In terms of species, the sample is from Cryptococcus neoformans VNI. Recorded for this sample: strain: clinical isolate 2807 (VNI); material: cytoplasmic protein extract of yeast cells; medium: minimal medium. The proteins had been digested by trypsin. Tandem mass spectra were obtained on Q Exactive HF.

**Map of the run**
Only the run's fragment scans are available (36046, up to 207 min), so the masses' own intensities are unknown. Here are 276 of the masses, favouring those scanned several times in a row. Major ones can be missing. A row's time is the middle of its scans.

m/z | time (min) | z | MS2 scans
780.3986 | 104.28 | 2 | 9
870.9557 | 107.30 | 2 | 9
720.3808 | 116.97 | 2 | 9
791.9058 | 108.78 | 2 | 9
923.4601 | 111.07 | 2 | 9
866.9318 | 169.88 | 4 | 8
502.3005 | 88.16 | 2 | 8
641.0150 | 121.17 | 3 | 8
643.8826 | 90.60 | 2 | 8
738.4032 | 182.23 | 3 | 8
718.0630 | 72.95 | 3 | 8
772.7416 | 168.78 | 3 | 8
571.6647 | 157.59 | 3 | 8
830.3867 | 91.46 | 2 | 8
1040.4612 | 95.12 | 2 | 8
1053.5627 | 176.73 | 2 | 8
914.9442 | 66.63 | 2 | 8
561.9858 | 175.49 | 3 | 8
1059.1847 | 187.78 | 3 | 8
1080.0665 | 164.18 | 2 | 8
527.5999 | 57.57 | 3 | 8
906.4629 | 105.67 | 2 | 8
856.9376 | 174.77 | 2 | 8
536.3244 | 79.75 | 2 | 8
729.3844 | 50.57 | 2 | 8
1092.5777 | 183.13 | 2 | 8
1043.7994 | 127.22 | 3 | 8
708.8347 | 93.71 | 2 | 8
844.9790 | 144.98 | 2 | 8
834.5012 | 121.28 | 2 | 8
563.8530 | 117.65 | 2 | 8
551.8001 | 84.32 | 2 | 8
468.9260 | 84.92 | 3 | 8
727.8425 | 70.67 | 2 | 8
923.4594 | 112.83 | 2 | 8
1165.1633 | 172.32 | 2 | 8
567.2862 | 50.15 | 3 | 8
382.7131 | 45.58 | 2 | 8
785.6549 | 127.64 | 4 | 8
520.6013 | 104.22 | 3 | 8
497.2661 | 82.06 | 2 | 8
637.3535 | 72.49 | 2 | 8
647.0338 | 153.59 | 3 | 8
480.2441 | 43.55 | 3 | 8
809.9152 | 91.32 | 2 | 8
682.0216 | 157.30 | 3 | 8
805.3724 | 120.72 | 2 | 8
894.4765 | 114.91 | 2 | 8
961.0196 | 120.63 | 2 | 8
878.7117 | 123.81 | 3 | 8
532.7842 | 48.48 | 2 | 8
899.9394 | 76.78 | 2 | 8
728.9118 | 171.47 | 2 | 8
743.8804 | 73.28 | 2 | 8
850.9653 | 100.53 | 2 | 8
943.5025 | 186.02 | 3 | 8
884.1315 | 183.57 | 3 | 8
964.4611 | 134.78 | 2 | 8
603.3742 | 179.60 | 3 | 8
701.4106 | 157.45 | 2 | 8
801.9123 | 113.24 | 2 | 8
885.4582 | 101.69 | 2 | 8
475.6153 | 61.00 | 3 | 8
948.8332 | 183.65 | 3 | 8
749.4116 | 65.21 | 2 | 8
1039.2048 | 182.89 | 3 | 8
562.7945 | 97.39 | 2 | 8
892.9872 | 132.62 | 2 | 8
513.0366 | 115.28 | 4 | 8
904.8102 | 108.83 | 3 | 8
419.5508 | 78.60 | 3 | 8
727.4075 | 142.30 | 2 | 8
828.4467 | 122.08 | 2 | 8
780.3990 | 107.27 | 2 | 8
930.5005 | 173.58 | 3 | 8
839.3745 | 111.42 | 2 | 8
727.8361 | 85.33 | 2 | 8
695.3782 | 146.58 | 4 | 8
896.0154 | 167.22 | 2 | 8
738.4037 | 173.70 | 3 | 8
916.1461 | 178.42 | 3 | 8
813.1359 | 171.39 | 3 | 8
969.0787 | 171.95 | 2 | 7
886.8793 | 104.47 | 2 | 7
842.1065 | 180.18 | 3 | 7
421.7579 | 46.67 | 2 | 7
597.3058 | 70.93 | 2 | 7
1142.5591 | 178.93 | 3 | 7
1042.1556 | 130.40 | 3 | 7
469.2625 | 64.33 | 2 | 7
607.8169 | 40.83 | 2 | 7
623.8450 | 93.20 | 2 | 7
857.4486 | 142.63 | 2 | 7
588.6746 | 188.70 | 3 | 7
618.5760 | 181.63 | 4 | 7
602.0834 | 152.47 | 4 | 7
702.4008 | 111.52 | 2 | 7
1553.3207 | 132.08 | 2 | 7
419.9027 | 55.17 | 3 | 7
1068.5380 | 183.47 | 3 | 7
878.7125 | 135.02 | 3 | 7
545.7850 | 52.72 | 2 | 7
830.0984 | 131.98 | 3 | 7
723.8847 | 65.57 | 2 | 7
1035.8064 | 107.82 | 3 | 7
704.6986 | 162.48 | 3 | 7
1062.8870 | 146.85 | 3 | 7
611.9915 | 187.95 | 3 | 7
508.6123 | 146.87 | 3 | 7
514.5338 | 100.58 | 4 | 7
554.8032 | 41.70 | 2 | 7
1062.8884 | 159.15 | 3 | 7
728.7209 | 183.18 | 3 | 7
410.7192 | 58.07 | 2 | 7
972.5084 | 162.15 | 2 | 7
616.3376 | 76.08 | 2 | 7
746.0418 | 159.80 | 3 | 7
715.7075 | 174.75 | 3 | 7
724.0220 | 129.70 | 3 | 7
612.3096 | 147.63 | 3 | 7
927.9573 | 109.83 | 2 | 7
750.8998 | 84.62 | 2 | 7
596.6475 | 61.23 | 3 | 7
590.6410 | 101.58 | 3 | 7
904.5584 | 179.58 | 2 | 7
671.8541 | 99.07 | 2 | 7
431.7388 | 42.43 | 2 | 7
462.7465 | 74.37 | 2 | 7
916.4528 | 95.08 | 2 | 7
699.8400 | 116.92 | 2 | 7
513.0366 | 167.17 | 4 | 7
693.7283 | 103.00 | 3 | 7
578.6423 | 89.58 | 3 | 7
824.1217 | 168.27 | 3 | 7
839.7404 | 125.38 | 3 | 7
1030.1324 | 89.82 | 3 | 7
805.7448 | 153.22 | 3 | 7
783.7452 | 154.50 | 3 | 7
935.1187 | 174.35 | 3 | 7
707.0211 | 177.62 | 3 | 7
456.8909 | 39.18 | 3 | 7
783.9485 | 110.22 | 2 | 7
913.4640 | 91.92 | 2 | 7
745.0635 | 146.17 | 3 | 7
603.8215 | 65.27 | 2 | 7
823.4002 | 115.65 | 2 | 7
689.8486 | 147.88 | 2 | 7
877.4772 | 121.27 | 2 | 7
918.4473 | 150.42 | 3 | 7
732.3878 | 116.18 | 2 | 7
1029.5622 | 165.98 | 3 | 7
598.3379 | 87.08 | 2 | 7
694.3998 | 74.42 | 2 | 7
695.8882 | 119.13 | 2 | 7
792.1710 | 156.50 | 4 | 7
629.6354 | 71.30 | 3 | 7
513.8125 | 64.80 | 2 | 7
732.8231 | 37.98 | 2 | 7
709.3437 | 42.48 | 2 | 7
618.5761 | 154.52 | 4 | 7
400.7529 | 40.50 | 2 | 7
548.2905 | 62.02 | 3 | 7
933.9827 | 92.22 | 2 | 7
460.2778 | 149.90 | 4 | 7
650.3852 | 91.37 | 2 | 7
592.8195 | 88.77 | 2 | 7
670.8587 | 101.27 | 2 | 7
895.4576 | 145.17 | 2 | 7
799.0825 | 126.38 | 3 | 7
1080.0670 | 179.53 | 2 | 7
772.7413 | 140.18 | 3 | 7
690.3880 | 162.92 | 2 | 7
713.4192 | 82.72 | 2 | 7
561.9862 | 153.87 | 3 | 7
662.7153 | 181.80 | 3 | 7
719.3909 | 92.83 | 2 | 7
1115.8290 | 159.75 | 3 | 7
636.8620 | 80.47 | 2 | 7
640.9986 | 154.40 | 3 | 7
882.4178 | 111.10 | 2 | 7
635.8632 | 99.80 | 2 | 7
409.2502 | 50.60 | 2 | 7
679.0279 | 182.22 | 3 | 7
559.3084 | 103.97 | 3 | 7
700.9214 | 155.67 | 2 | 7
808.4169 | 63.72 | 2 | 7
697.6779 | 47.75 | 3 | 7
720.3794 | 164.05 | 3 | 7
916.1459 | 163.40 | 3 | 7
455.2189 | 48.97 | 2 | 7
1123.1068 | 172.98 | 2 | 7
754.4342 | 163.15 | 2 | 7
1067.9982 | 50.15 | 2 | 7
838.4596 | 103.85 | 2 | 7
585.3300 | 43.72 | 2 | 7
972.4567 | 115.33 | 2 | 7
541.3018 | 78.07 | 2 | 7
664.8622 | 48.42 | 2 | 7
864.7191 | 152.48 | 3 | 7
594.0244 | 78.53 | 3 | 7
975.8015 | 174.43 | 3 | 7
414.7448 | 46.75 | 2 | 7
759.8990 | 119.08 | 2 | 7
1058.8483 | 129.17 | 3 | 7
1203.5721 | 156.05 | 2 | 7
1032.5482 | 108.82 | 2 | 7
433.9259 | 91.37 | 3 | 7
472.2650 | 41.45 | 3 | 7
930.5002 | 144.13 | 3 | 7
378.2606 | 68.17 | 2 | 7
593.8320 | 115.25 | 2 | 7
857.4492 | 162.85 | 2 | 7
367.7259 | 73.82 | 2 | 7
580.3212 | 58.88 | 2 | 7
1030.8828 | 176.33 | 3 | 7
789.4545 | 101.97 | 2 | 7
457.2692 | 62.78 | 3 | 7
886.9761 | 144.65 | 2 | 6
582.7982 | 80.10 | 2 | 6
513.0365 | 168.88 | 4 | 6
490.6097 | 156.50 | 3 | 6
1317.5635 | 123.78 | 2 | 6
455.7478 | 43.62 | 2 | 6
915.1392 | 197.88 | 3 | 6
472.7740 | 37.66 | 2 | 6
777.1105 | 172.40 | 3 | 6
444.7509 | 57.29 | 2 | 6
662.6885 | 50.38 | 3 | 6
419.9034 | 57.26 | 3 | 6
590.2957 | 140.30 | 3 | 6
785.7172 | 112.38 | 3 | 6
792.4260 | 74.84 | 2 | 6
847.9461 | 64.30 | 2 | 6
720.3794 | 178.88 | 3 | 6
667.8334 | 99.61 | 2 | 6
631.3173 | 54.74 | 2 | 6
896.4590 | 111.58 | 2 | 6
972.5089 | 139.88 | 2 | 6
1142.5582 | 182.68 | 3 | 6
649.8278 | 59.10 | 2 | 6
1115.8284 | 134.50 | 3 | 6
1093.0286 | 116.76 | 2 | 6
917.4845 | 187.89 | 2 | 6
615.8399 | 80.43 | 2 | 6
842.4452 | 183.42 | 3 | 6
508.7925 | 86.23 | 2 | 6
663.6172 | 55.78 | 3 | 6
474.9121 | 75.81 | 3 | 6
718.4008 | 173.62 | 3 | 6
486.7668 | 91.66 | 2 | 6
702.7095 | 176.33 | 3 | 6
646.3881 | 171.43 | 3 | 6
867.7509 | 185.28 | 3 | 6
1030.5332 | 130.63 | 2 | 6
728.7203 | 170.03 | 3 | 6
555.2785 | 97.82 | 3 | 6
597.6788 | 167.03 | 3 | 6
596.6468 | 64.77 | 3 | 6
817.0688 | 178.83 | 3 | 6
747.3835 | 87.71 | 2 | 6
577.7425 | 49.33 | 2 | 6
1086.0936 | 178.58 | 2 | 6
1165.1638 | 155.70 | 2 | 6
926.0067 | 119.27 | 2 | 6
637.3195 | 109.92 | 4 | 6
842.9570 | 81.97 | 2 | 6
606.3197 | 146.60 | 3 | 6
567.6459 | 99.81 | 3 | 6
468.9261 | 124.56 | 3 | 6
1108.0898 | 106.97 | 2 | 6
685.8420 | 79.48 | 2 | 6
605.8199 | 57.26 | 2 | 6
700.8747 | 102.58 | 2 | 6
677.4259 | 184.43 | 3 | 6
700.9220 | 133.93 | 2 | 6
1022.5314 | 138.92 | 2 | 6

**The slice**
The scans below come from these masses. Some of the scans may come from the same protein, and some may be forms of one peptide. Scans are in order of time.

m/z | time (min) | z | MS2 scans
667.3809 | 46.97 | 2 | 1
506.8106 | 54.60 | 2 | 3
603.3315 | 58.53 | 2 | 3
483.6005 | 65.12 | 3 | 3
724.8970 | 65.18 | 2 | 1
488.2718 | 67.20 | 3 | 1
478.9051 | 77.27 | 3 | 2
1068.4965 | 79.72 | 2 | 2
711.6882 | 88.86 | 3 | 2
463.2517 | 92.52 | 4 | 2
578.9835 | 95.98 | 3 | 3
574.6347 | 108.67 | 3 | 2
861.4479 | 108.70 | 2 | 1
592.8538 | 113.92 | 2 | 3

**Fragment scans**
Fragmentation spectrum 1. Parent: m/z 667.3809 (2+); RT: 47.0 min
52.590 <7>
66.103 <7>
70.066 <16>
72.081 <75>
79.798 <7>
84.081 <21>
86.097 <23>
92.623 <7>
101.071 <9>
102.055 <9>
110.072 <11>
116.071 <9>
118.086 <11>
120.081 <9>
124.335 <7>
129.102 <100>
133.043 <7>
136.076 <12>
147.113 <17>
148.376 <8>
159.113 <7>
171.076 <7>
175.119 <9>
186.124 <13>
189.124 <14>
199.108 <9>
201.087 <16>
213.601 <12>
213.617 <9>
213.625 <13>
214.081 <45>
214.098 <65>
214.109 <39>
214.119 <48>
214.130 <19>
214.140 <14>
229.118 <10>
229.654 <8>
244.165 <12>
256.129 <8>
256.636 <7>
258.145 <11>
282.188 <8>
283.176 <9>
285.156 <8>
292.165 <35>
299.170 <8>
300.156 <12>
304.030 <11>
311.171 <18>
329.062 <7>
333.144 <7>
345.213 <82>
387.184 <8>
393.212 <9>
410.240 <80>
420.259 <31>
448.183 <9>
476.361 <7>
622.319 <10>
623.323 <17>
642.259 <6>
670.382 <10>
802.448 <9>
Likeliest peptide: KYKPFPLDPTK
P(correct): 0.95
From: Transketolase (CNAG_03040, J9VM30)
Fragment ions: immonium P at 70.066 | immonium K-NH3 at 84.081 | immonium L/I at 86.097 | immonium F at 120.081 | y1-H2O+ at 129.102 | immonium Y at 136.076 | y1+ at 147.113 | b2+ at 292.165 | y3+ at 345.213 | b3+ at 420.259 | y6+ at 670.382

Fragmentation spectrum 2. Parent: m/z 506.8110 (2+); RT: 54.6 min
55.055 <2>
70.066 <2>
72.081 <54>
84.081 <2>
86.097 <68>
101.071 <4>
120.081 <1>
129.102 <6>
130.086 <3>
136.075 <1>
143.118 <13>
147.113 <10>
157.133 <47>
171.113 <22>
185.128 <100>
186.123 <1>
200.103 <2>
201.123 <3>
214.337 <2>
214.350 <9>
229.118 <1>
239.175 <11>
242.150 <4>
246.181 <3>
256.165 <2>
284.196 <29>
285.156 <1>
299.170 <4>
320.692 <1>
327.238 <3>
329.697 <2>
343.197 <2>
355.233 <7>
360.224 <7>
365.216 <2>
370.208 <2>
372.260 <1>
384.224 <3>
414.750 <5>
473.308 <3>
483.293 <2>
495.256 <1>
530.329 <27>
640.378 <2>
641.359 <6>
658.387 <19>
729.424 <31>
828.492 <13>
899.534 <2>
Likeliest peptide: LAVAQGLNVK
P(correct): 0.99
From: Transketolase (CNAG_03040, J9VM30)
Fragment ions: immonium V at 72.081 | immonium K-NH3 at 84.081 | immonium L/I at 86.097 | immonium Q at 101.071 | y1-H2O+ at 129.102 | y1-NH3+ at 130.086 | int AV-CO at 143.118 | y1+ at 147.113 | a2+ at 157.133 | int AV at 171.113 | b2+ at 185.128 | int AQ at 200.103 | int AVA at 242.150 | y2+ at 246.181 | b3+ at 284.196 | int GLN at 285.156 | int VAQ at 299.170 | a4+ at 327.238 | y6++ at 329.697 | y3-NH3+ at 343.197 | b4+ at 355.233 | y3+ at 360.224 | y7++ at 365.216 | int AVAQ at 370.208 | int GLNV at 384.224 | y8++ at 414.750 | y4+ at 473.308 | b5+ at 483.293 | y5+ at 530.329 | y6-NH3+ at 641.359 | y6+ at 658.387 | y7+ at 729.424 | y8+ at 828.492 | y9+ at 899.534

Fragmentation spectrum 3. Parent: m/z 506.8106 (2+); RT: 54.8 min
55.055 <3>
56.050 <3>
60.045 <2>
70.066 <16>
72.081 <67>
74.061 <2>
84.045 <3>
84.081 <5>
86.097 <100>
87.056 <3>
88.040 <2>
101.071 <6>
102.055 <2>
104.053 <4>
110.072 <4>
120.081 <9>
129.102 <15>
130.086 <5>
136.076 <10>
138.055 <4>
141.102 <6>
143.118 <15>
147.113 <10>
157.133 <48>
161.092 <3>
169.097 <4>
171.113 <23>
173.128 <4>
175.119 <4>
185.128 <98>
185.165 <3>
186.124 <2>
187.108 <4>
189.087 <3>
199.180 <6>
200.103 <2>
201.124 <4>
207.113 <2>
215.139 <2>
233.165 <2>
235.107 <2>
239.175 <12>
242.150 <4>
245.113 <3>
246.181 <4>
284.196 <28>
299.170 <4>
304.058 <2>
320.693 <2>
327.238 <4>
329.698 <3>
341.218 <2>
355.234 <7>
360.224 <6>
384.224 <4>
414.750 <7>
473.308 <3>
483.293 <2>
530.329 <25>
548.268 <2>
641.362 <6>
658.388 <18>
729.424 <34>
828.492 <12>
The same precursor as scan 2 and at about the same time. The peaks in common include scan 2's y3+, y4+, y5+, y6+, y6++, y7+, y8+ and y8++.
Likeliest peptide: LAVAQGLNVK
P(correct): 0.99
From: Transketolase (CNAG_03040, J9VM30)
Fragment ions: immonium V at 72.081 | immonium Q-NH3 at 84.045 | immonium K-NH3 at 84.081 | immonium L/I at 86.097 | immonium N at 87.056 | immonium Q at 101.071 | y1-H2O+ at 129.102 | y1-NH3+ at 130.086 | int AV-CO at 143.118 | y1+ at 147.113 | a2+ at 157.133 | int AV at 171.113 | b2+ at 185.128 | int AQ at 200.103 | int AVA at 242.150 | y2+ at 246.181 | b3+ at 284.196 | int VAQ at 299.170 | a4+ at 327.238 | y6++ at 329.698 | b4+ at 355.234 | y3+ at 360.224 | int GLNV at 384.224 | y8++ at 414.750 | y4+ at 473.308 | b5+ at 483.293 | y5+ at 530.329 | y6-NH3+ at 641.362 | y6+ at 658.388 | y7+ at 729.424 | y8+ at 828.492

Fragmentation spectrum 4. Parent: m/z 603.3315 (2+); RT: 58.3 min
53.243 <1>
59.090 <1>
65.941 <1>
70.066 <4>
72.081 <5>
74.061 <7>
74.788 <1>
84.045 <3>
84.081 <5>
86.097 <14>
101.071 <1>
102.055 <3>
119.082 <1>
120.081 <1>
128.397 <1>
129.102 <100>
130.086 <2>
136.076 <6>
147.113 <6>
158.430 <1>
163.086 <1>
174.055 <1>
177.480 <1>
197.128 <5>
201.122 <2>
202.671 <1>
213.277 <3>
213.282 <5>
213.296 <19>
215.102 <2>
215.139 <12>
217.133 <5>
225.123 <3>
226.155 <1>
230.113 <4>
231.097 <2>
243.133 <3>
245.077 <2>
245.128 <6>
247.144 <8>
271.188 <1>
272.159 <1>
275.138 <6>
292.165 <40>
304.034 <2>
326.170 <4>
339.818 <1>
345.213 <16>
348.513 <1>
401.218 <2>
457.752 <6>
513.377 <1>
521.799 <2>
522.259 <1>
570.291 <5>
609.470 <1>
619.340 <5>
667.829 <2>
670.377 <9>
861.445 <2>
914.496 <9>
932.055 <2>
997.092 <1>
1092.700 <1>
Compared with scan 1, the neutral mass is about 128.10 Da lighter. The peaks in common include that scan's y1+, y3+ and y6+. Moved by the same mass: scan 1's b3+ to 292.165 (b2+ here).
Likeliest peptide: YKPFPLDPTK
P(correct): 0.99
From: Transketolase (CNAG_03040, J9VM30)
Fragment ions: immonium P at 70.066 | immonium T at 74.061 | immonium K-NH3 at 84.081 | immonium L/I at 86.097 | immonium F at 120.081 | y1-H2O+ at 129.102 | y1-NH3+ at 130.086 | immonium Y at 136.076 | y1+ at 147.113 | b2-NH3+ at 275.138 | b2+ at 292.165 | int PLD at 326.170 | y3+ at 345.213 | y8++ at 457.752 | y9++ at 521.799 | int PFPLD at 570.291 | y6+ at 670.377 | b7+ at 861.445 | y8+ at 914.496

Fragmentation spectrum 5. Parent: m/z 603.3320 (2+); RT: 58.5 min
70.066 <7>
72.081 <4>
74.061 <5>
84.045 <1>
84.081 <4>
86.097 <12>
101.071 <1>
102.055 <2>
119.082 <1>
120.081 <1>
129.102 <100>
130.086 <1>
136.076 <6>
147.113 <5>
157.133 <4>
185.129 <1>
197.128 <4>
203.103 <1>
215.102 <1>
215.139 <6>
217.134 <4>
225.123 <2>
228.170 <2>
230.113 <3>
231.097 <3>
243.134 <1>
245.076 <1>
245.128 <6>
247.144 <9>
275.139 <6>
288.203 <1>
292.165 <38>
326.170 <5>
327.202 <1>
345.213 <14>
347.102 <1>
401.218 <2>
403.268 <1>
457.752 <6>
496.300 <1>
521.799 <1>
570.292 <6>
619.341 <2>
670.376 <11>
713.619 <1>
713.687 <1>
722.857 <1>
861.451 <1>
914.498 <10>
Same precursor as scan 4 and at about the same time. Recurring here: scan 4's b2+, b7+, y1+, y3+, y6+, y8+, y8++ and y9++.
Likeliest peptide: YKPFPLDPTK
P(correct): 0.99
From: Transketolase (CNAG_03040, J9VM30)
Fragment ions: immonium P at 70.066 | immonium T at 74.061 | immonium K-NH3 at 84.081 | immonium L/I at 86.097 | immonium F at 120.081 | y1-H2O+ at 129.102 | y1-NH3+ at 130.086 | immonium Y at 136.076 | y1+ at 147.113 | b2-NH3+ at 275.139 | b2+ at 292.165 | int PLD at 326.170 | y3-H2O+ at 327.202 | y3+ at 345.213 | y8++ at 457.752 | y9++ at 521.799 | int PFPLD at 570.292 | y6+ at 670.376 | b7+ at 861.451 | y8+ at 914.498

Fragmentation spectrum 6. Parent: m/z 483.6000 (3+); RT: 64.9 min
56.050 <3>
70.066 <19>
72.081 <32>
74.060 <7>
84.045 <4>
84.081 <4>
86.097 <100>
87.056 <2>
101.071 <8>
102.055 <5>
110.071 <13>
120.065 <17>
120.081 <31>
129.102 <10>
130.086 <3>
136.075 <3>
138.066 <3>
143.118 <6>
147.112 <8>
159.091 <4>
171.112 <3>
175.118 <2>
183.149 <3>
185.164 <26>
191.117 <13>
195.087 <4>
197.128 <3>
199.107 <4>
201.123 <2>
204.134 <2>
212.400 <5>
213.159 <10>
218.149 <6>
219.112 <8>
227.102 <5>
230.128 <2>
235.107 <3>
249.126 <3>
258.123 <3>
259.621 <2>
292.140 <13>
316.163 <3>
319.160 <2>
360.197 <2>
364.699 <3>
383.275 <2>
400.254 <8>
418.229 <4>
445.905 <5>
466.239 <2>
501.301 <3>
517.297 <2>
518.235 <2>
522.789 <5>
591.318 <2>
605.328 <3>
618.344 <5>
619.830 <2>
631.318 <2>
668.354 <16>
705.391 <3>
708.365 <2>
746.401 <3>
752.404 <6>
Likeliest peptide: LPGHPELGFTPGVK
P(correct): 0.99
From: Transketolase (CNAG_03040, J9VM30)
Fragment ions: immonium P at 70.066 | immonium V at 72.081 | y1++ at 74.060 | immonium E-H2O at 84.045 | immonium K-NH3 at 84.081 | immonium L/I at 86.097 | immonium E at 102.055 | immonium H at 110.071 | immonium F at 120.081 | y1-H2O+ at 129.102 | y1-NH3+ at 130.086 | int LG-CO at 143.118 | y1+ at 147.112 | int LG at 171.112 | a2+ at 183.149 | int GH at 195.087 | int TP at 199.107 | int PE at 227.102 | int PGH at 292.140 | b6++ at 316.163 | y4+ at 400.254 | y13+++ at 445.905 | y5+ at 501.301 | int PGHPE at 518.235 | y10++ at 522.789 | y11++ at 591.318 | y12++ at 619.830 | b6+ at 631.318 | y13++ at 668.354 | y7+ at 705.391

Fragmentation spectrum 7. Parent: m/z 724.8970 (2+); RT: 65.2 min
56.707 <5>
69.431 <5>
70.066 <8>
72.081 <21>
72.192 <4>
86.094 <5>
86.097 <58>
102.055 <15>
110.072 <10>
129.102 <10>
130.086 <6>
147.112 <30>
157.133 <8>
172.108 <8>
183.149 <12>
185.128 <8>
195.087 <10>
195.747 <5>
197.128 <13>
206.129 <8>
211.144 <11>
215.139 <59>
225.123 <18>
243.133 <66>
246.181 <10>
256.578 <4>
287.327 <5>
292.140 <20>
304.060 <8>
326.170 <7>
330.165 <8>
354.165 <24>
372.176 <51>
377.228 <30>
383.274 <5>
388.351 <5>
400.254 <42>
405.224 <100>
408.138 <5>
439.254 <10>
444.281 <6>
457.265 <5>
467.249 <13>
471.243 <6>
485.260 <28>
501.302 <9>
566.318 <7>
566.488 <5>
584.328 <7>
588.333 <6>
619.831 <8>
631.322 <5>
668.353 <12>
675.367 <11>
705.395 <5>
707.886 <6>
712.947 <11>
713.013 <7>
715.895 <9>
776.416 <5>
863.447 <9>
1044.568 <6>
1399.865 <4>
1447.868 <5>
Same neutral mass as scan 6, in a different charge state and at about the same time. Shared peaks include that scan's b6+, y1+, y4+, y5+, y7+, y12++ and y13++.
Likeliest peptide: LPGHPELGFTPGVK
P(correct): 0.99
From: Transketolase (CNAG_03040, J9VM30)
Fragment ions: immonium P at 70.066 | immonium V at 72.081 | immonium L/I at 86.097 | immonium E at 102.055 | immonium H at 110.072 | y1-H2O+ at 129.102 | y1-NH3+ at 130.086 | y1+ at 147.112 | a2+ at 183.149 | b2+ at 211.144 | y2+ at 246.181 | int PGH at 292.140 | a4+ at 377.228 | y4+ at 400.254 | b4+ at 405.224 | y5+ at 501.302 | y12++ at 619.831 | b6+ at 631.322 | y13++ at 668.353 | y7+ at 705.395 | precursor-H2O++ at 715.895 | y10+ at 1044.568
Probable co-eluting peptide: EIEIVSTSSGPTVK, charge 2, m/z 723.89; its peaks: b2+ at 243.133 | b3+ at 372.176 | y4+ at 444.281 | b4+ at 485.260 | b5+ at 584.328 | y6+ at 588.333 | y7+ at 675.367 | y8+ at 776.416 | y9+ at 863.447

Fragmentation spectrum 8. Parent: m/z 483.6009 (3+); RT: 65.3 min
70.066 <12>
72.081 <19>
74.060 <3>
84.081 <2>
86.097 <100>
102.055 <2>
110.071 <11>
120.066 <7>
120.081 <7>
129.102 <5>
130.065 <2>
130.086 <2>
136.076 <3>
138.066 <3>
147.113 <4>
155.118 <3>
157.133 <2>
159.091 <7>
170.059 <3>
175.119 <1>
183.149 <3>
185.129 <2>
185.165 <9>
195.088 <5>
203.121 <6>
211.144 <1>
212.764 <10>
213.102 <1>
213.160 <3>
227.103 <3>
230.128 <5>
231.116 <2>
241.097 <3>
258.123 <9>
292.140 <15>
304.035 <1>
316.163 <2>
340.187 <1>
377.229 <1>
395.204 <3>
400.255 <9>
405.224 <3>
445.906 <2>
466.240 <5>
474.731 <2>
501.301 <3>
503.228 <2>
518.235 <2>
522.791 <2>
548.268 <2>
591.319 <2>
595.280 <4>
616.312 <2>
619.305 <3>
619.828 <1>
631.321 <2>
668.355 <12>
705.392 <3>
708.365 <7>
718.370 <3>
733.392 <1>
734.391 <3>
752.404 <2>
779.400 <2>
The same neutral mass as scan 7, in a different charge state and at about the same time. Recurring here: scan 7's b4+, b6+, y1+, y4+, y5+, y7+, y12++ and y13++.
Likeliest peptide: LPGHPELGFTPGVK
P(correct): 0.99
From: Transketolase (CNAG_03040, J9VM30)
Fragment ions: immonium P at 70.066 | immonium V at 72.081 | y1++ at 74.060 | immonium K-NH3 at 84.081 | immonium L/I at 86.097 | immonium E at 102.055 | immonium H at 110.071 | immonium F at 120.081 | y1-H2O+ at 129.102 | y1-NH3+ at 130.086 | y1+ at 147.113 | a2+ at 183.149 | int GH at 195.088 | b2+ at 211.144 | int PE at 227.103 | int PGH at 292.140 | b6++ at 316.163 | int PEL at 340.187 | a4+ at 377.229 | y4+ at 400.255 | b4+ at 405.224 | y13+++ at 445.906 | y5+ at 501.301 | int PGHPE at 518.235 | y10++ at 522.791 | y11++ at 591.319 | y12++ at 619.828 | b6+ at 631.321 | y13++ at 668.355 | y7+ at 705.392
Probable co-eluting peptide: LAGTC(+57.02)IIVATEGNK, charge 3, m/z 482.93; its peaks: b2+ at 185.129 | b5+ at 503.228 | y5+ at 548.268 | b6+ at 616.312 | y6+ at 619.305 | y7+ at 718.370

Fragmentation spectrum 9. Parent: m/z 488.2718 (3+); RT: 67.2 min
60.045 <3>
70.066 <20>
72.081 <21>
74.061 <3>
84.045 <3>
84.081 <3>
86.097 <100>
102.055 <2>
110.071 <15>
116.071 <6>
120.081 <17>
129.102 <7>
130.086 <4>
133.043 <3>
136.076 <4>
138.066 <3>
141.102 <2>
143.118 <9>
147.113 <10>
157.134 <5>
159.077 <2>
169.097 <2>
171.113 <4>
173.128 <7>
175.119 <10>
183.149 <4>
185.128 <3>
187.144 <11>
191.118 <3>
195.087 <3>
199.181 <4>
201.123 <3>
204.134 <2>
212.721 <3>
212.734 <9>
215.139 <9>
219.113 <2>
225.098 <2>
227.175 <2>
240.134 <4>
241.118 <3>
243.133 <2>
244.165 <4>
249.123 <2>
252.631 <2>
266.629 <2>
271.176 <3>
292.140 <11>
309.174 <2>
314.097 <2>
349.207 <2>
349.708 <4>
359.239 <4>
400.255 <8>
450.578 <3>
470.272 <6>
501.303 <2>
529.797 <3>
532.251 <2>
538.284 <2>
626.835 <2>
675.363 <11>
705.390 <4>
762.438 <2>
Relative to scan 8, the neutral mass is about 14.01 Da heavier. The peaks in common include scan 8's y1+, y1++, y4+, y5+ and y7+. Shifted by that mass, divided by the ion's charge: that scan's y10++ to 529.797, y12++ to 626.835, y13++ to 675.363, y13+++ to 450.578.
Likeliest peptide: LPGHPE(+14.02)LGFTPGVK
P(correct): 0.55
From: Transketolase (CNAG_03040, J9VM30), if the peptide is right
Fragment ions: immonium P at 70.066 | immonium V at 72.081 | y1++ at 74.061 | immonium K-NH3 at 84.081 | immonium L/I at 86.097 | immonium H at 110.071 | immonium F at 120.081 | y1-H2O+ at 129.102 | y1-NH3+ at 130.086 | int LG-CO at 143.118 | y1+ at 147.113 | int LG at 171.113 | a2+ at 183.149 | int GH at 195.087 | int PE(+14.02) at 241.118 | int FT at 249.123 | int PGH at 292.140 | y4+ at 400.255 | y13+++ at 450.578 | y5+ at 501.303 | y10++ at 529.797 | int PGHPE(+14.02) at 532.251 | y12++ at 626.835 | y13++ at 675.363 | y7+ at 705.390

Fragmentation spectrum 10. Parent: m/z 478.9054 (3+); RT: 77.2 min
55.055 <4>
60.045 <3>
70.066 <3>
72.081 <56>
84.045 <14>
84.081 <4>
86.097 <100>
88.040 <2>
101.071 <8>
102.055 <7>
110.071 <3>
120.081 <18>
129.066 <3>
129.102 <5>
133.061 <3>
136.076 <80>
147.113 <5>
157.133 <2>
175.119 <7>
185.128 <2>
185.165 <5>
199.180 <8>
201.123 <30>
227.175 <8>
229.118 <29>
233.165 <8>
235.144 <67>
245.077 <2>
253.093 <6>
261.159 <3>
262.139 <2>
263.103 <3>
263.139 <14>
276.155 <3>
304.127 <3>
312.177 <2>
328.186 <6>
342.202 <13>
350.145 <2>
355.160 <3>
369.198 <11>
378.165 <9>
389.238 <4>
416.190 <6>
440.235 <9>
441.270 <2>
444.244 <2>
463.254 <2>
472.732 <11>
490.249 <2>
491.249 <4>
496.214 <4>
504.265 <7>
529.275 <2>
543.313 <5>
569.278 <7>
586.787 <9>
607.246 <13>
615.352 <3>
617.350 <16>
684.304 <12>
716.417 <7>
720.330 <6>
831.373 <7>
Likeliest peptide: YVDILFDEAGHR
P(correct): 0.99
From: Transketolase (CNAG_03040, J9VM30)
Fragment ions: immonium V at 72.081 | immonium E-H2O at 84.045 | immonium L/I at 86.097 | immonium D at 88.040 | int AG-CO at 101.071 | immonium E at 102.055 | immonium H at 110.071 | immonium F at 120.081 | int AG at 129.066 | immonium Y at 136.076 | y1+ at 175.119 | int IL-CO at 199.180 | int DI-CO at 201.123 | int IL at 227.175 | int DI at 229.118 | int LF-CO at 233.165 | a2+ at 235.144 | int DE at 245.077 | int LF at 261.159 | int FD at 263.103 | b2+ at 263.139 | y2+ at 312.177 | int VDI at 328.186 | int DIL at 342.202 | y3+ at 369.198 | b3+ at 378.165 | y7++ at 416.190 | y4+ at 440.235 | int VDIL at 441.270 | a4+ at 463.254 | y8++ at 472.732 | b4+ at 491.249 | y9++ at 529.275 | y5+ at 569.278 | y10++ at 586.787 | y6+ at 684.304 | y7+ at 831.373
Probable co-eluting peptide: HDPEQLVIDLEK, charge 3, m/z 479.25; its peaks: y1+ at 147.113 | b2+ at 253.093 | y2+ at 276.155 | b3+ at 350.145 | y3+ at 389.238 | y4+ at 504.265 | b5+ at 607.246 | y5+ at 617.350 | y6+ at 716.417 | b6+ at 720.330

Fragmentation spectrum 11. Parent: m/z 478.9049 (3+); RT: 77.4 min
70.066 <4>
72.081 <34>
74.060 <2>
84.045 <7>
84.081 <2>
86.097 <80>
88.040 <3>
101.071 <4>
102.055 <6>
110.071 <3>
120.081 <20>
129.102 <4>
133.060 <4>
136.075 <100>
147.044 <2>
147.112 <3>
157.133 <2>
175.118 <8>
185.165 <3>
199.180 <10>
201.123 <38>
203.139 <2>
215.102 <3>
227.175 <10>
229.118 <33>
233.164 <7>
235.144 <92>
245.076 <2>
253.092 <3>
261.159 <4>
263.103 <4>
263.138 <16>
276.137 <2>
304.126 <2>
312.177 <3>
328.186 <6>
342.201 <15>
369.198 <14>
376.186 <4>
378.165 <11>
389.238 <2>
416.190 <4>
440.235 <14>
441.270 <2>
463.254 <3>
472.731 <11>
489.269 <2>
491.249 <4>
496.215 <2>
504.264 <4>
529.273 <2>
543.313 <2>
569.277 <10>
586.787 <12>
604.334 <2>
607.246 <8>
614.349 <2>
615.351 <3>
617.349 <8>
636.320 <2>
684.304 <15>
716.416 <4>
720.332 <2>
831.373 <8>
Same precursor as scan 10 and at about the same time. Recurring here: that scan's y4+, y5+, y6+, y7+, y7++, y8++, y9++ and y10++.
Likeliest peptide: YVDILFDEAGHR
P(correct): 0.99
From: Transketolase (CNAG_03040, J9VM30)
Fragment ions: immonium V at 72.081 | immonium E-H2O at 84.045 | immonium L/I at 86.097 | immonium D at 88.040 | immonium E at 102.055 | immonium H at 110.071 | immonium F at 120.081 | immonium Y at 136.075 | y1+ at 175.118 | int IL-CO at 199.180 | int DI-CO at 201.123 | int VD at 215.102 | int IL at 227.175 | int DI at 229.118 | int LF-CO at 233.164 | a2+ at 235.144 | int DE at 245.076 | int LF at 261.159 | int FD at 263.103 | b2+ at 263.138 | y5-H2O++ at 276.137 | y2+ at 312.177 | int VDI at 328.186 | int DIL at 342.201 | y3+ at 369.198 | int LFD at 376.186 | b3+ at 378.165 | y7++ at 416.190 | y4+ at 440.235 | int VDIL at 441.270 | a4+ at 463.254 | y8++ at 472.731 | int DILF at 489.269 | b4+ at 491.249 | y9++ at 529.273 | y5+ at 569.277 | y10++ at 586.787 | b5+ at 604.334 | y11++ at 636.320 | y6+ at 684.304 | y7+ at 831.373
Probable co-eluting peptide: HDPEQLVIDLEK, charge 3, m/z 479.25; its peaks: y1+ at 147.112 | b2+ at 253.092 | y3+ at 389.238 | y4+ at 504.264 | b5+ at 607.246 | y5+ at 617.349 | y6+ at 716.416 | b6+ at 720.332

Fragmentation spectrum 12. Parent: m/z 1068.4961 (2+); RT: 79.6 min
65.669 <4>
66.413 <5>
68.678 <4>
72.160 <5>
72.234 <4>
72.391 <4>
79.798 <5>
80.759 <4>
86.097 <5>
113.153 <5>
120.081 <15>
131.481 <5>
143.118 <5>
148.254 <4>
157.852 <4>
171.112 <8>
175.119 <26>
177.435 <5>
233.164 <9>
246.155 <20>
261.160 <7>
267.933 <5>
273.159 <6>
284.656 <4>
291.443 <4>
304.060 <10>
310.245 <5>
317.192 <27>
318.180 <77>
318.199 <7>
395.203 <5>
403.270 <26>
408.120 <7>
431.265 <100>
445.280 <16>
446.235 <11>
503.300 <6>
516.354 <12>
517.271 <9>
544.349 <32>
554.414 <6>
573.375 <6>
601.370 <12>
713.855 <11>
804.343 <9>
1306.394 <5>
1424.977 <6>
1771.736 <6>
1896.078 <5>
Likeliest peptide: AVFILGSDGSQQEGDDAEAAR
P(correct): 0.99
From: Transketolase (CNAG_03040, J9VM30)
Fragment ions: immonium L/I at 86.097 | immonium F at 120.081 | a2+ at 143.118 | b2+ at 171.112 | y1+ at 175.119 | int FI-CO at 233.164 | y2+ at 246.155 | int FI at 261.160 | y3+ at 317.192 | b3+ at 318.180 | a4+ at 403.270 | b4+ at 431.265 | y4+ at 446.235 | a5+ at 516.354 | y5+ at 517.271 | b5+ at 544.349 | a6+ at 573.375 | b6+ at 601.370 | y8+ at 804.343

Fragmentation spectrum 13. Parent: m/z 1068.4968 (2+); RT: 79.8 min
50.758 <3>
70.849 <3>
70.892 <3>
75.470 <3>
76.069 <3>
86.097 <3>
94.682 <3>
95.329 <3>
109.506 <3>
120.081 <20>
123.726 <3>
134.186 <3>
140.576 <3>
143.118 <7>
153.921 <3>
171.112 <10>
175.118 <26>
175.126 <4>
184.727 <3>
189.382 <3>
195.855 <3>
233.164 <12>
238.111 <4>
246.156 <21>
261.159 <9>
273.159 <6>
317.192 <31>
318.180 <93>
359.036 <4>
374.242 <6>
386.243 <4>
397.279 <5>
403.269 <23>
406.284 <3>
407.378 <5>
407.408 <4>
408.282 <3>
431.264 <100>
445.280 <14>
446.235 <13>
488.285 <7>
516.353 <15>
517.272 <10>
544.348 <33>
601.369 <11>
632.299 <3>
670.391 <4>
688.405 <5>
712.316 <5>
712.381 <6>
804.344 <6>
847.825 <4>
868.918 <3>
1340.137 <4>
The same precursor as scan 12 and at about the same time. Shared peaks include that scan's b5+, b6+, y1+, y2+, y3+, y4+, y5+ and y8+.
Likeliest peptide: AVFILGSDGSQQEGDDAEAAR
P(correct): 0.99
From: Transketolase (CNAG_03040, J9VM30)
Fragment ions: immonium L/I at 86.097 | immonium F at 120.081 | a2+ at 143.118 | b2+ at 171.112 | y1+ at 175.118 | int FI-CO at 233.164 | y2+ at 246.156 | int FI at 261.159 | y3+ at 317.192 | b3+ at 318.180 | int FIL at 374.242 | a4+ at 403.269 | b4+ at 431.264 | y4+ at 446.235 | a5+ at 516.353 | y5+ at 517.272 | b5+ at 544.348 | b6+ at 601.369 | y6+ at 632.299 | b7-H2O+ at 670.391 | b7+ at 688.405 | y8+ at 804.344

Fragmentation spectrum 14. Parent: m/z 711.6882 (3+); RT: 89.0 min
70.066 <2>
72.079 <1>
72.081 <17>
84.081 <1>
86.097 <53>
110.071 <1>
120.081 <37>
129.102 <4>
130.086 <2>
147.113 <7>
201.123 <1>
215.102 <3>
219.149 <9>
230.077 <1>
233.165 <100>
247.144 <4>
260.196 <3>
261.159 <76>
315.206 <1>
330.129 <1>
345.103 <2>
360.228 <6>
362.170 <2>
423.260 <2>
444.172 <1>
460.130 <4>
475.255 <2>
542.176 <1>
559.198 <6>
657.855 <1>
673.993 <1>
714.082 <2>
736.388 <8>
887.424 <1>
Likeliest peptide: LFVDDNDVTIAGHPSEYLK
P(correct): 0.90
From: Transketolase (CNAG_03040, J9VM30)
Fragment ions: immonium P at 70.066 | immonium V at 72.081 | immonium K-NH3 at 84.081 | immonium L/I at 86.097 | immonium H at 110.071 | immonium F at 120.081 | y1-H2O+ at 129.102 | y1-NH3+ at 130.086 | y1+ at 147.113 | int VT at 201.123 | int VD at 215.102 | int FV-CO at 219.149 | int DN at 230.077 | a2+ at 233.165 | int FV at 247.144 | y2+ at 260.196 | b2+ at 261.159 | int VDD at 330.129 | int DDN at 345.103 | b3+ at 360.228 | int FVD at 362.170 | y3+ at 423.260 | int VDDN at 444.172 | int DDND at 460.130 | b4+ at 475.255 | y12++ at 657.855 | y18+++ at 673.993 | y6+ at 736.388 | y16++ at 887.424

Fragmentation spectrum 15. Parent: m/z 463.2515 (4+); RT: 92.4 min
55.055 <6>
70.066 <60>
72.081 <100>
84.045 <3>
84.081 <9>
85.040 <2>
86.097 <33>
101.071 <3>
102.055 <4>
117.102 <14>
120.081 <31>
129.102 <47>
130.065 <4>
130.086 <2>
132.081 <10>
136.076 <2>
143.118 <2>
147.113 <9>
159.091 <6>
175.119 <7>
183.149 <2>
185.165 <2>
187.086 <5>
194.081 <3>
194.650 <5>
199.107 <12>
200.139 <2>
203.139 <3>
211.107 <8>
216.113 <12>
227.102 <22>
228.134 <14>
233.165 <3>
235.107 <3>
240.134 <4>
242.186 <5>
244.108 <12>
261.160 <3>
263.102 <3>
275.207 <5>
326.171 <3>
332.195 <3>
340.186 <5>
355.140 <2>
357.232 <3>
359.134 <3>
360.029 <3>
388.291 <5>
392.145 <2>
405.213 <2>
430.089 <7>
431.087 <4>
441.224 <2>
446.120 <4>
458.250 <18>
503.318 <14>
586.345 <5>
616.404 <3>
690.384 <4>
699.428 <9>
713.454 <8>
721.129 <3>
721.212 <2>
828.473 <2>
Likeliest peptide: VQGWDFEKFPIDLKK
P(correct): 0.99
From: Transketolase (CNAG_03040, J9VM30)
Fragment ions: immonium P at 70.066 | immonium V at 72.081 | immonium E-H2O at 84.045 | immonium K-NH3 at 84.081 | immonium L/I at 86.097 | immonium Q at 101.071 | immonium E at 102.055 | immonium F at 120.081 | y1-H2O+ at 129.102 | y1-NH3+ at 130.086 | y1+ at 147.113 | immonium W at 159.091 | y3++ at 194.650 | a2+ at 200.139 | b2-NH3+ at 211.107 | int GW-CO at 216.113 | b2+ at 228.134 | int DF-CO at 235.107 | int LK at 242.186 | int GW at 244.108 | int DF at 263.102 | y2+ at 275.207 | int PID at 326.171 | y6++ at 357.232 | int GWD at 359.134 | y3+ at 388.291 | int DFE at 392.145 | int FEK at 405.213 | y4+ at 503.318 | y5+ at 616.404 | y11++ at 690.384 | y6+ at 713.454

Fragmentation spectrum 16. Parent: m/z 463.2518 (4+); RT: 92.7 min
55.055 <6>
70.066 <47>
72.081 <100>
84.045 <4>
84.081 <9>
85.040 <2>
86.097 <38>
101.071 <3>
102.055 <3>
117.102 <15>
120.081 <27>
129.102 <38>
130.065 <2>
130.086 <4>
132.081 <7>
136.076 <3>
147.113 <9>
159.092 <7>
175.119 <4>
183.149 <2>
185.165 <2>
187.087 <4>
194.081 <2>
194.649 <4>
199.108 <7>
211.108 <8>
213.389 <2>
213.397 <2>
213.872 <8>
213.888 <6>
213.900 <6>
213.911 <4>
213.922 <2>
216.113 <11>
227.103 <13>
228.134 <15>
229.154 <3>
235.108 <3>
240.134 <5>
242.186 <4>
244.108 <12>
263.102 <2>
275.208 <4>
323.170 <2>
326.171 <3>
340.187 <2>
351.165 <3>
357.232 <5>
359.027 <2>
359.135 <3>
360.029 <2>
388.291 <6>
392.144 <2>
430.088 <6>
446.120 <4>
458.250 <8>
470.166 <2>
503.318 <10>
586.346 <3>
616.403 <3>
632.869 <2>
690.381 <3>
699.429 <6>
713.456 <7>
The same precursor as scan 15 and at about the same time. Recurring here: scan 15's y2+, y3+, y3++, y4+, y5+, y6+, y6++ and y11++.
Likeliest peptide: VQGWDFEKFPIDLKK
P(correct): 0.99
From: Transketolase (CNAG_03040, J9VM30)
Fragment ions: immonium P at 70.066 | immonium V at 72.081 | immonium E-H2O at 84.045 | immonium K-NH3 at 84.081 | immonium L/I at 86.097 | immonium Q at 101.071 | immonium E at 102.055 | immonium F at 120.081 | y1-H2O+ at 129.102 | y1-NH3+ at 130.086 | y1+ at 147.113 | immonium W at 159.092 | y3++ at 194.649 | b2-NH3+ at 211.108 | int GW-CO at 216.113 | b2+ at 228.134 | int DF-CO at 235.108 | int LK at 242.186 | int GW at 244.108 | int DF at 263.102 | y2+ at 275.208 | int PID at 326.171 | y6++ at 357.232 | int GWD at 359.135 | y3+ at 388.291 | int DFE at 392.144 | y4+ at 503.318 | y5+ at 616.403 | y10++ at 632.869 | y11++ at 690.381 | y6+ at 713.456

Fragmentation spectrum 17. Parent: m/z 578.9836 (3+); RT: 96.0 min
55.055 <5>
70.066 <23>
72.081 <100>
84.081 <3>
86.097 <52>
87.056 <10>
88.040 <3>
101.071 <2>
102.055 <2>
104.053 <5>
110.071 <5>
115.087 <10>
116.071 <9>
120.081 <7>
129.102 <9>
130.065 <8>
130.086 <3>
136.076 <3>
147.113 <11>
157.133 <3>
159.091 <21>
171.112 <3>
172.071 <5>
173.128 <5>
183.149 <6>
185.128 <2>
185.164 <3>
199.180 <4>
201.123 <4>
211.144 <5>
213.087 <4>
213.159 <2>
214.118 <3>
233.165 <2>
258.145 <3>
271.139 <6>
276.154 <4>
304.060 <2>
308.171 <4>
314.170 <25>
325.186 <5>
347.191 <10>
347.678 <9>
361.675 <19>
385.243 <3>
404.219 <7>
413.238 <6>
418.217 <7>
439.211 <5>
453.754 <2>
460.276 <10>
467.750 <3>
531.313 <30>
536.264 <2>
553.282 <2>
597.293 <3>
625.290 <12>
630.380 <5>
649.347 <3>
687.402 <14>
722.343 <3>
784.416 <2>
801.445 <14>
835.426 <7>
Likeliest peptide: LGHMWPLVNGVALAEK
P(correct): 0.99
From: Transketolase (CNAG_03040, J9VM30)
Fragment ions: immonium P at 70.066 | immonium V at 72.081 | immonium K-NH3 at 84.081 | immonium L/I at 86.097 | immonium N at 87.056 | immonium E at 102.055 | immonium M at 104.053 | immonium H at 110.071 | y1-H2O+ at 129.102 | y1-NH3+ at 130.086 | y1+ at 147.113 | int AL-CO at 157.133 | immonium W at 159.091 | b2+ at 171.112 | int NG at 172.071 | int PL-CO at 183.149 | int AL at 185.128 | int LV-CO at 185.164 | int PL at 211.144 | int LV at 213.159 | int VN at 214.118 | y2-H2O+ at 258.145 | int VNG at 271.139 | y2+ at 276.154 | b3+ at 308.171 | int LAE at 314.170 | y3+ at 347.191 | b6++ at 361.675 | b7++ at 418.217 | b4+ at 439.211 | y4+ at 460.276 | b8++ at 467.750 | y5+ at 531.313 | b10++ at 553.282 | a5+ at 597.293 | b5+ at 625.290 | y6+ at 630.380 | y7+ at 687.402 | b6+ at 722.343 | y8-NH3+ at 784.416 | y8+ at 801.445 | b7+ at 835.426

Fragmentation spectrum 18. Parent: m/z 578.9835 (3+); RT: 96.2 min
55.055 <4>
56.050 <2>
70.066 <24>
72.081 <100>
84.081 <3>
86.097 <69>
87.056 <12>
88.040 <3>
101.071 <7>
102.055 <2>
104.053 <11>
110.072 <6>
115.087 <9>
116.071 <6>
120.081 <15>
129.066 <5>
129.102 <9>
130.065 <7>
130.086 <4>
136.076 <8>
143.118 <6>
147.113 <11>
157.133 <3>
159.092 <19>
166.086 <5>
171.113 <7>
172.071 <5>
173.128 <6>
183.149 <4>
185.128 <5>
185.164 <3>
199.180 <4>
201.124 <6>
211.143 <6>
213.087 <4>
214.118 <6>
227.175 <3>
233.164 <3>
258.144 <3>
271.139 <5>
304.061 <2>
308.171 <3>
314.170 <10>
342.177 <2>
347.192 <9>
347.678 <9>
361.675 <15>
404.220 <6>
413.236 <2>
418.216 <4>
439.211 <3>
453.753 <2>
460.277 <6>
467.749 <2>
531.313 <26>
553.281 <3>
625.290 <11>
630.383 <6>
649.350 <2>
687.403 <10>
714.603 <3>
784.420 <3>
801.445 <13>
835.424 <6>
Same precursor as scan 17 and at about the same time. Recurring here: that scan's b10++, y1+, y3+, y4+, y5+, y6+, y7+ and y8+.
Likeliest peptide: LGHMWPLVNGVALAEK
P(correct): 0.99
From: Transketolase (CNAG_03040, J9VM30)
Fragment ions: immonium P at 70.066 | immonium V at 72.081 | immonium K-NH3 at 84.081 | immonium L/I at 86.097 | immonium N at 87.056 | immonium E at 102.055 | immonium M at 104.053 | immonium H at 110.072 | y1-H2O+ at 129.102 | y1-NH3+ at 130.086 | a2+ at 143.118 | y1+ at 147.113 | int AL-CO at 157.133 | immonium W at 159.092 | b2+ at 171.113 | int NG at 172.071 | int PL-CO at 183.149 | int AL at 185.128 | int PL at 211.143 | int VN at 214.118 | y2-H2O+ at 258.144 | int VNG at 271.139 | b3+ at 308.171 | int LAE at 314.170 | int NGVA at 342.177 | y3+ at 347.192 | b6++ at 361.675 | b7++ at 418.216 | b4+ at 439.211 | y4+ at 460.277 | b8++ at 467.749 | y5+ at 531.313 | b10++ at 553.281 | b5+ at 625.290 | y6+ at 630.383 | y7+ at 687.403 | y8-NH3+ at 784.420 | y8+ at 801.445 | b7+ at 835.424

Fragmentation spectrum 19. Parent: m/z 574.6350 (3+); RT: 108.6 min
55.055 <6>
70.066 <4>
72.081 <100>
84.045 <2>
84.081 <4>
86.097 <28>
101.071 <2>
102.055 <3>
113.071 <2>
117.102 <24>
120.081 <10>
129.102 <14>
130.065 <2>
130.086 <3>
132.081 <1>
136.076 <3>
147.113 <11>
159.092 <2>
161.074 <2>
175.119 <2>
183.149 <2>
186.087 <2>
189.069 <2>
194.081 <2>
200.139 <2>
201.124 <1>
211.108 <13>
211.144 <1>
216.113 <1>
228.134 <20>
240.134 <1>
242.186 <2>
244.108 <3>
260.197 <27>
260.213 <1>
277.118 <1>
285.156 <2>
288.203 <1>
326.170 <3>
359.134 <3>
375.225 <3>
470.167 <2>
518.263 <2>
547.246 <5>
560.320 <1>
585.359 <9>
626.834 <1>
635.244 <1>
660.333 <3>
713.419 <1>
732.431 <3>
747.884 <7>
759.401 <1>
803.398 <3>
Compared with scan 15, the neutral mass is about 128.09 Da lighter. Recurring here: scan 15's b2+ and y1+. Shifted by that mass: scan 15's y3+ to 260.197 (y2+ here), y4+ to 375.225 (y3+ here), y6+ to 585.359 (y5+ here).
Likeliest peptide: VQGWDFEKFPIDLK
P(correct): 0.99
From: Transketolase (CNAG_03040, J9VM30)
Fragment ions: immonium P at 70.066 | immonium V at 72.081 | immonium E-H2O at 84.045 | immonium K-NH3 at 84.081 | immonium L/I at 86.097 | immonium Q at 101.071 | immonium E at 102.055 | immonium F at 120.081 | y1-H2O+ at 129.102 | y1-NH3+ at 130.086 | y1+ at 147.113 | immonium W at 159.092 | int PI-CO at 183.149 | int QG at 186.087 | a2+ at 200.139 | b2-NH3+ at 211.108 | int PI at 211.144 | int GW-CO at 216.113 | b2+ at 228.134 | y2-H2O+ at 242.186 | int GW at 244.108 | y2+ at 260.197 | int FE at 277.118 | b3+ at 285.156 | int PID at 326.170 | int GWD at 359.134 | y3+ at 375.225 | y5+ at 585.359 | y6+ at 732.431 | y12++ at 747.884 | y13-NH3++ at 803.398

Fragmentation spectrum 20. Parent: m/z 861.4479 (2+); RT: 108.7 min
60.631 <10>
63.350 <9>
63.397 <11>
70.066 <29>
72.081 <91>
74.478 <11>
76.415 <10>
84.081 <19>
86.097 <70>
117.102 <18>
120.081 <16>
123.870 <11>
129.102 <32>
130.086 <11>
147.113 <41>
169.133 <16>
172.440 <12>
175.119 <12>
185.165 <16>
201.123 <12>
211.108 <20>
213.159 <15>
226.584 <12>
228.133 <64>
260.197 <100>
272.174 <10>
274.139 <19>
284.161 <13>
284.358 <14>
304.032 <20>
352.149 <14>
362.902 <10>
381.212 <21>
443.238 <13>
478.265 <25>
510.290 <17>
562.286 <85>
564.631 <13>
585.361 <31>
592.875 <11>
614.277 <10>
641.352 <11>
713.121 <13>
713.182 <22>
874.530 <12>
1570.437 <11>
The same neutral mass as scan 19, in a different charge state and at about the same time. Shared peaks include that scan's b2+, y1+, y2+ and y5+.
Likeliest peptide: VQGWDFEKFPIDLK
P(correct): 0.90
From: Transketolase (CNAG_03040, J9VM30)
Fragment ions: immonium P at 70.066 | immonium V at 72.081 | immonium K-NH3 at 84.081 | immonium L/I at 86.097 | immonium F at 120.081 | y1-H2O+ at 129.102 | y1-NH3+ at 130.086 | y1+ at 147.113 | b2-NH3+ at 211.108 | b2+ at 228.133 | y2+ at 260.197 | y5+ at 585.361

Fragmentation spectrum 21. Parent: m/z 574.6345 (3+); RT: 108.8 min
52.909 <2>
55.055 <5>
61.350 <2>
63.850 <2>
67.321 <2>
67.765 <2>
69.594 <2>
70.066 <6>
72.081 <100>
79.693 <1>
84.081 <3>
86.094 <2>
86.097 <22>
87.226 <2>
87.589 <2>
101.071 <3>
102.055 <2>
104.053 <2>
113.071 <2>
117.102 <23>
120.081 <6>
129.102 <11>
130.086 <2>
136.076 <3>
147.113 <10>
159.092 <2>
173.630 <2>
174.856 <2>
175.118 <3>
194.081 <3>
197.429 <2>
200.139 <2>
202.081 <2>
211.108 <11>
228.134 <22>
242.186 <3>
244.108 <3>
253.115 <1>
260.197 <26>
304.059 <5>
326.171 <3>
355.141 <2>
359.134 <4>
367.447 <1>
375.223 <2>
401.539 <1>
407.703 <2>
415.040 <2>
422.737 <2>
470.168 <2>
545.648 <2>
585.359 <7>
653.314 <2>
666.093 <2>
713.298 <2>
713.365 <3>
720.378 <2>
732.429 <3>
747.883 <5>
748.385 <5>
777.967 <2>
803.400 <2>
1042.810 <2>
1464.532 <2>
Same neutral mass as scan 20, at another charge and at about the same time. Recurring here: that scan's b2+, y1+, y2+ and y5+.
Likeliest peptide: VQGWDFEKFPIDLK
P(correct): 0.90
From: Transketolase (CNAG_03040, J9VM30)
Fragment ions: immonium P at 70.066 | immonium V at 72.081 | immonium K-NH3 at 84.081 | immonium L/I at 86.097 | immonium Q at 101.071 | immonium E at 102.055 | immonium F at 120.081 | y1-H2O+ at 129.102 | y1-NH3+ at 130.086 | y1+ at 147.113 | immonium W at 159.092 | a2+ at 200.139 | b2-NH3+ at 211.108 | b2+ at 228.134 | y2-H2O+ at 242.186 | int GW at 244.108 | y2+ at 260.197 | int PID at 326.171 | int GWD at 359.134 | y3+ at 375.223 | y5+ at 585.359 | y6+ at 732.429 | y12++ at 747.883 | y12++ iso1 at 748.385 | y13-NH3++ at 803.400

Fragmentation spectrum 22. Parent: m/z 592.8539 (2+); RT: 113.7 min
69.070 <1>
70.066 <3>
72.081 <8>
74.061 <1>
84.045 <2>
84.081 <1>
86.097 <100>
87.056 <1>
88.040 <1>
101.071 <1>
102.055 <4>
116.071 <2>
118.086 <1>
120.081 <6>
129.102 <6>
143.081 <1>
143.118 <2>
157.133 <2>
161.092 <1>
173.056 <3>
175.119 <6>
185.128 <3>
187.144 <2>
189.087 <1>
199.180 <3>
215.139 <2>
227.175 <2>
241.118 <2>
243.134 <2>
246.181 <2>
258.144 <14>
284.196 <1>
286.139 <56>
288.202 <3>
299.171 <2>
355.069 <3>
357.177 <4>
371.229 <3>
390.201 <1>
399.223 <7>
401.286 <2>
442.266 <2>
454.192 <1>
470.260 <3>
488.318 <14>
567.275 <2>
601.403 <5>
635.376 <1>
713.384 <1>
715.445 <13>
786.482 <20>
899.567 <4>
Likeliest peptide: DGLIANISLLR
P(correct): 0.99
From: Transketolase (CNAG_03040, J9VM30)
Fragment ions: immonium L/I at 86.097 | immonium N at 87.056 | a1+ at 88.040 | int IA-CO at 157.133 | b2+ at 173.056 | y1+ at 175.119 | int IA at 185.128 | int LI-CO at 199.180 | int LI at 227.175 | a3+ at 258.144 | int GLI at 284.196 | b3+ at 286.139 | y2+ at 288.202 | int IAN at 299.171 | a4+ at 371.229 | b4+ at 399.223 | y3+ at 401.286 | a5+ at 442.266 | b5+ at 470.260 | y4+ at 488.318 | b6-NH3+ at 567.275 | y5+ at 601.403 | y6+ at 715.445 | y7+ at 786.482 | y8+ at 899.567

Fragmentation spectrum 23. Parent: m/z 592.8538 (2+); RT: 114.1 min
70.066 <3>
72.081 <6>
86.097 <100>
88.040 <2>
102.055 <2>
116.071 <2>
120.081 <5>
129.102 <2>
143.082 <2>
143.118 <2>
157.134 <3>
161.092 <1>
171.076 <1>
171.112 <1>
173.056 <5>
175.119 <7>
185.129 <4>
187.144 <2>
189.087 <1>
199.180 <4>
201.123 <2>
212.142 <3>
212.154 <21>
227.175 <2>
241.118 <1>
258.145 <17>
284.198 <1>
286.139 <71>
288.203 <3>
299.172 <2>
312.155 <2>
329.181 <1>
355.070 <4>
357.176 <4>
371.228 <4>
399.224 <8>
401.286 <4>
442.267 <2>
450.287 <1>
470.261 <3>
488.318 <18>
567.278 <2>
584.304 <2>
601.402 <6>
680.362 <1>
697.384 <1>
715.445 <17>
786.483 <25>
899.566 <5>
The same precursor as scan 22 and at about the same time. Shared peaks include scan 22's y1+, y2+, y3+, y4+, y5+, y6+, y7+ and y8+.
Likeliest peptide: DGLIANISLLR
P(correct): 0.99
From: Transketolase (CNAG_03040, J9VM30)
Fragment ions: immonium L/I at 86.097 | a1+ at 88.040 | int GL-CO at 143.118 | int IA-CO at 157.134 | int GL at 171.112 | b2+ at 173.056 | y1+ at 175.119 | int IA at 185.129 | int LI-CO at 199.180 | int IS at 201.123 | int LI at 227.175 | a3+ at 258.145 | int GLI at 284.198 | b3+ at 286.139 | y2+ at 288.203 | int IAN at 299.172 | a4+ at 371.228 | b4+ at 399.224 | y3+ at 401.286 | a5+ at 442.267 | y8++ at 450.287 | b5+ at 470.261 | y4+ at 488.318 | b6-NH3+ at 567.278 | b6+ at 584.304 | y5+ at 601.402 | b7-NH3+ at 680.362 | b7+ at 697.384 | y6+ at 715.445 | y7+ at 786.483 | y8+ at 899.566

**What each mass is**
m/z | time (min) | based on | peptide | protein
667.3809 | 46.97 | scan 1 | KYKPFPLDPTK | Transketolase (J9VM30)
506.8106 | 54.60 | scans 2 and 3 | LAVAQGLNVK | Transketolase (J9VM30)
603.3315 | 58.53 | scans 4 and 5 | YKPFPLDPTK | Transketolase (J9VM30)
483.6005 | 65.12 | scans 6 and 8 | LPGHPELGFTPGVK | Transketolase (J9VM30)
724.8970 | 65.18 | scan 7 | LPGHPELGFTPGVK | Transketolase (J9VM30)
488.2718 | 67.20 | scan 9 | LPGHPE(+14.02)LGFTPGVK (uncertain) | Transketolase (J9VM30), if the peptide is right
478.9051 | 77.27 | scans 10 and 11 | YVDILFDEAGHR | Transketolase (J9VM30)
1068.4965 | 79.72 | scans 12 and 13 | AVFILGSDGSQQEGDDAEAAR | Transketolase (J9VM30)
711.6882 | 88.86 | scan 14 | LFVDDNDVTIAGHPSEYLK | Transketolase (J9VM30)
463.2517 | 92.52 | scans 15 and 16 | VQGWDFEKFPIDLKK | Transketolase (J9VM30)
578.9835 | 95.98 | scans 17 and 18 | LGHMWPLVNGVALAEK | Transketolase (J9VM30)
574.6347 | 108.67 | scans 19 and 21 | VQGWDFEKFPIDLK | Transketolase (J9VM30)
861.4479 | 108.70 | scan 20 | VQGWDFEKFPIDLK | Transketolase (J9VM30)
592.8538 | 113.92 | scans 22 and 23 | DGLIANISLLR | Transketolase (J9VM30)

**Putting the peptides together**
- Scans 1, 2, 3, 4, 5, 6, 7, 8, 10, 11, 12, 13, 14, 15, 16, 17, 18, 19, 20, 21, 22 and 23: 11 peptides of Transketolase (CNAG_03040, J9VM30). These scans cover residues 6-30, 40-50, 95-106, 135-148, 154-169 and 172-221 of its 646 residues. Scan 9 may belong here too.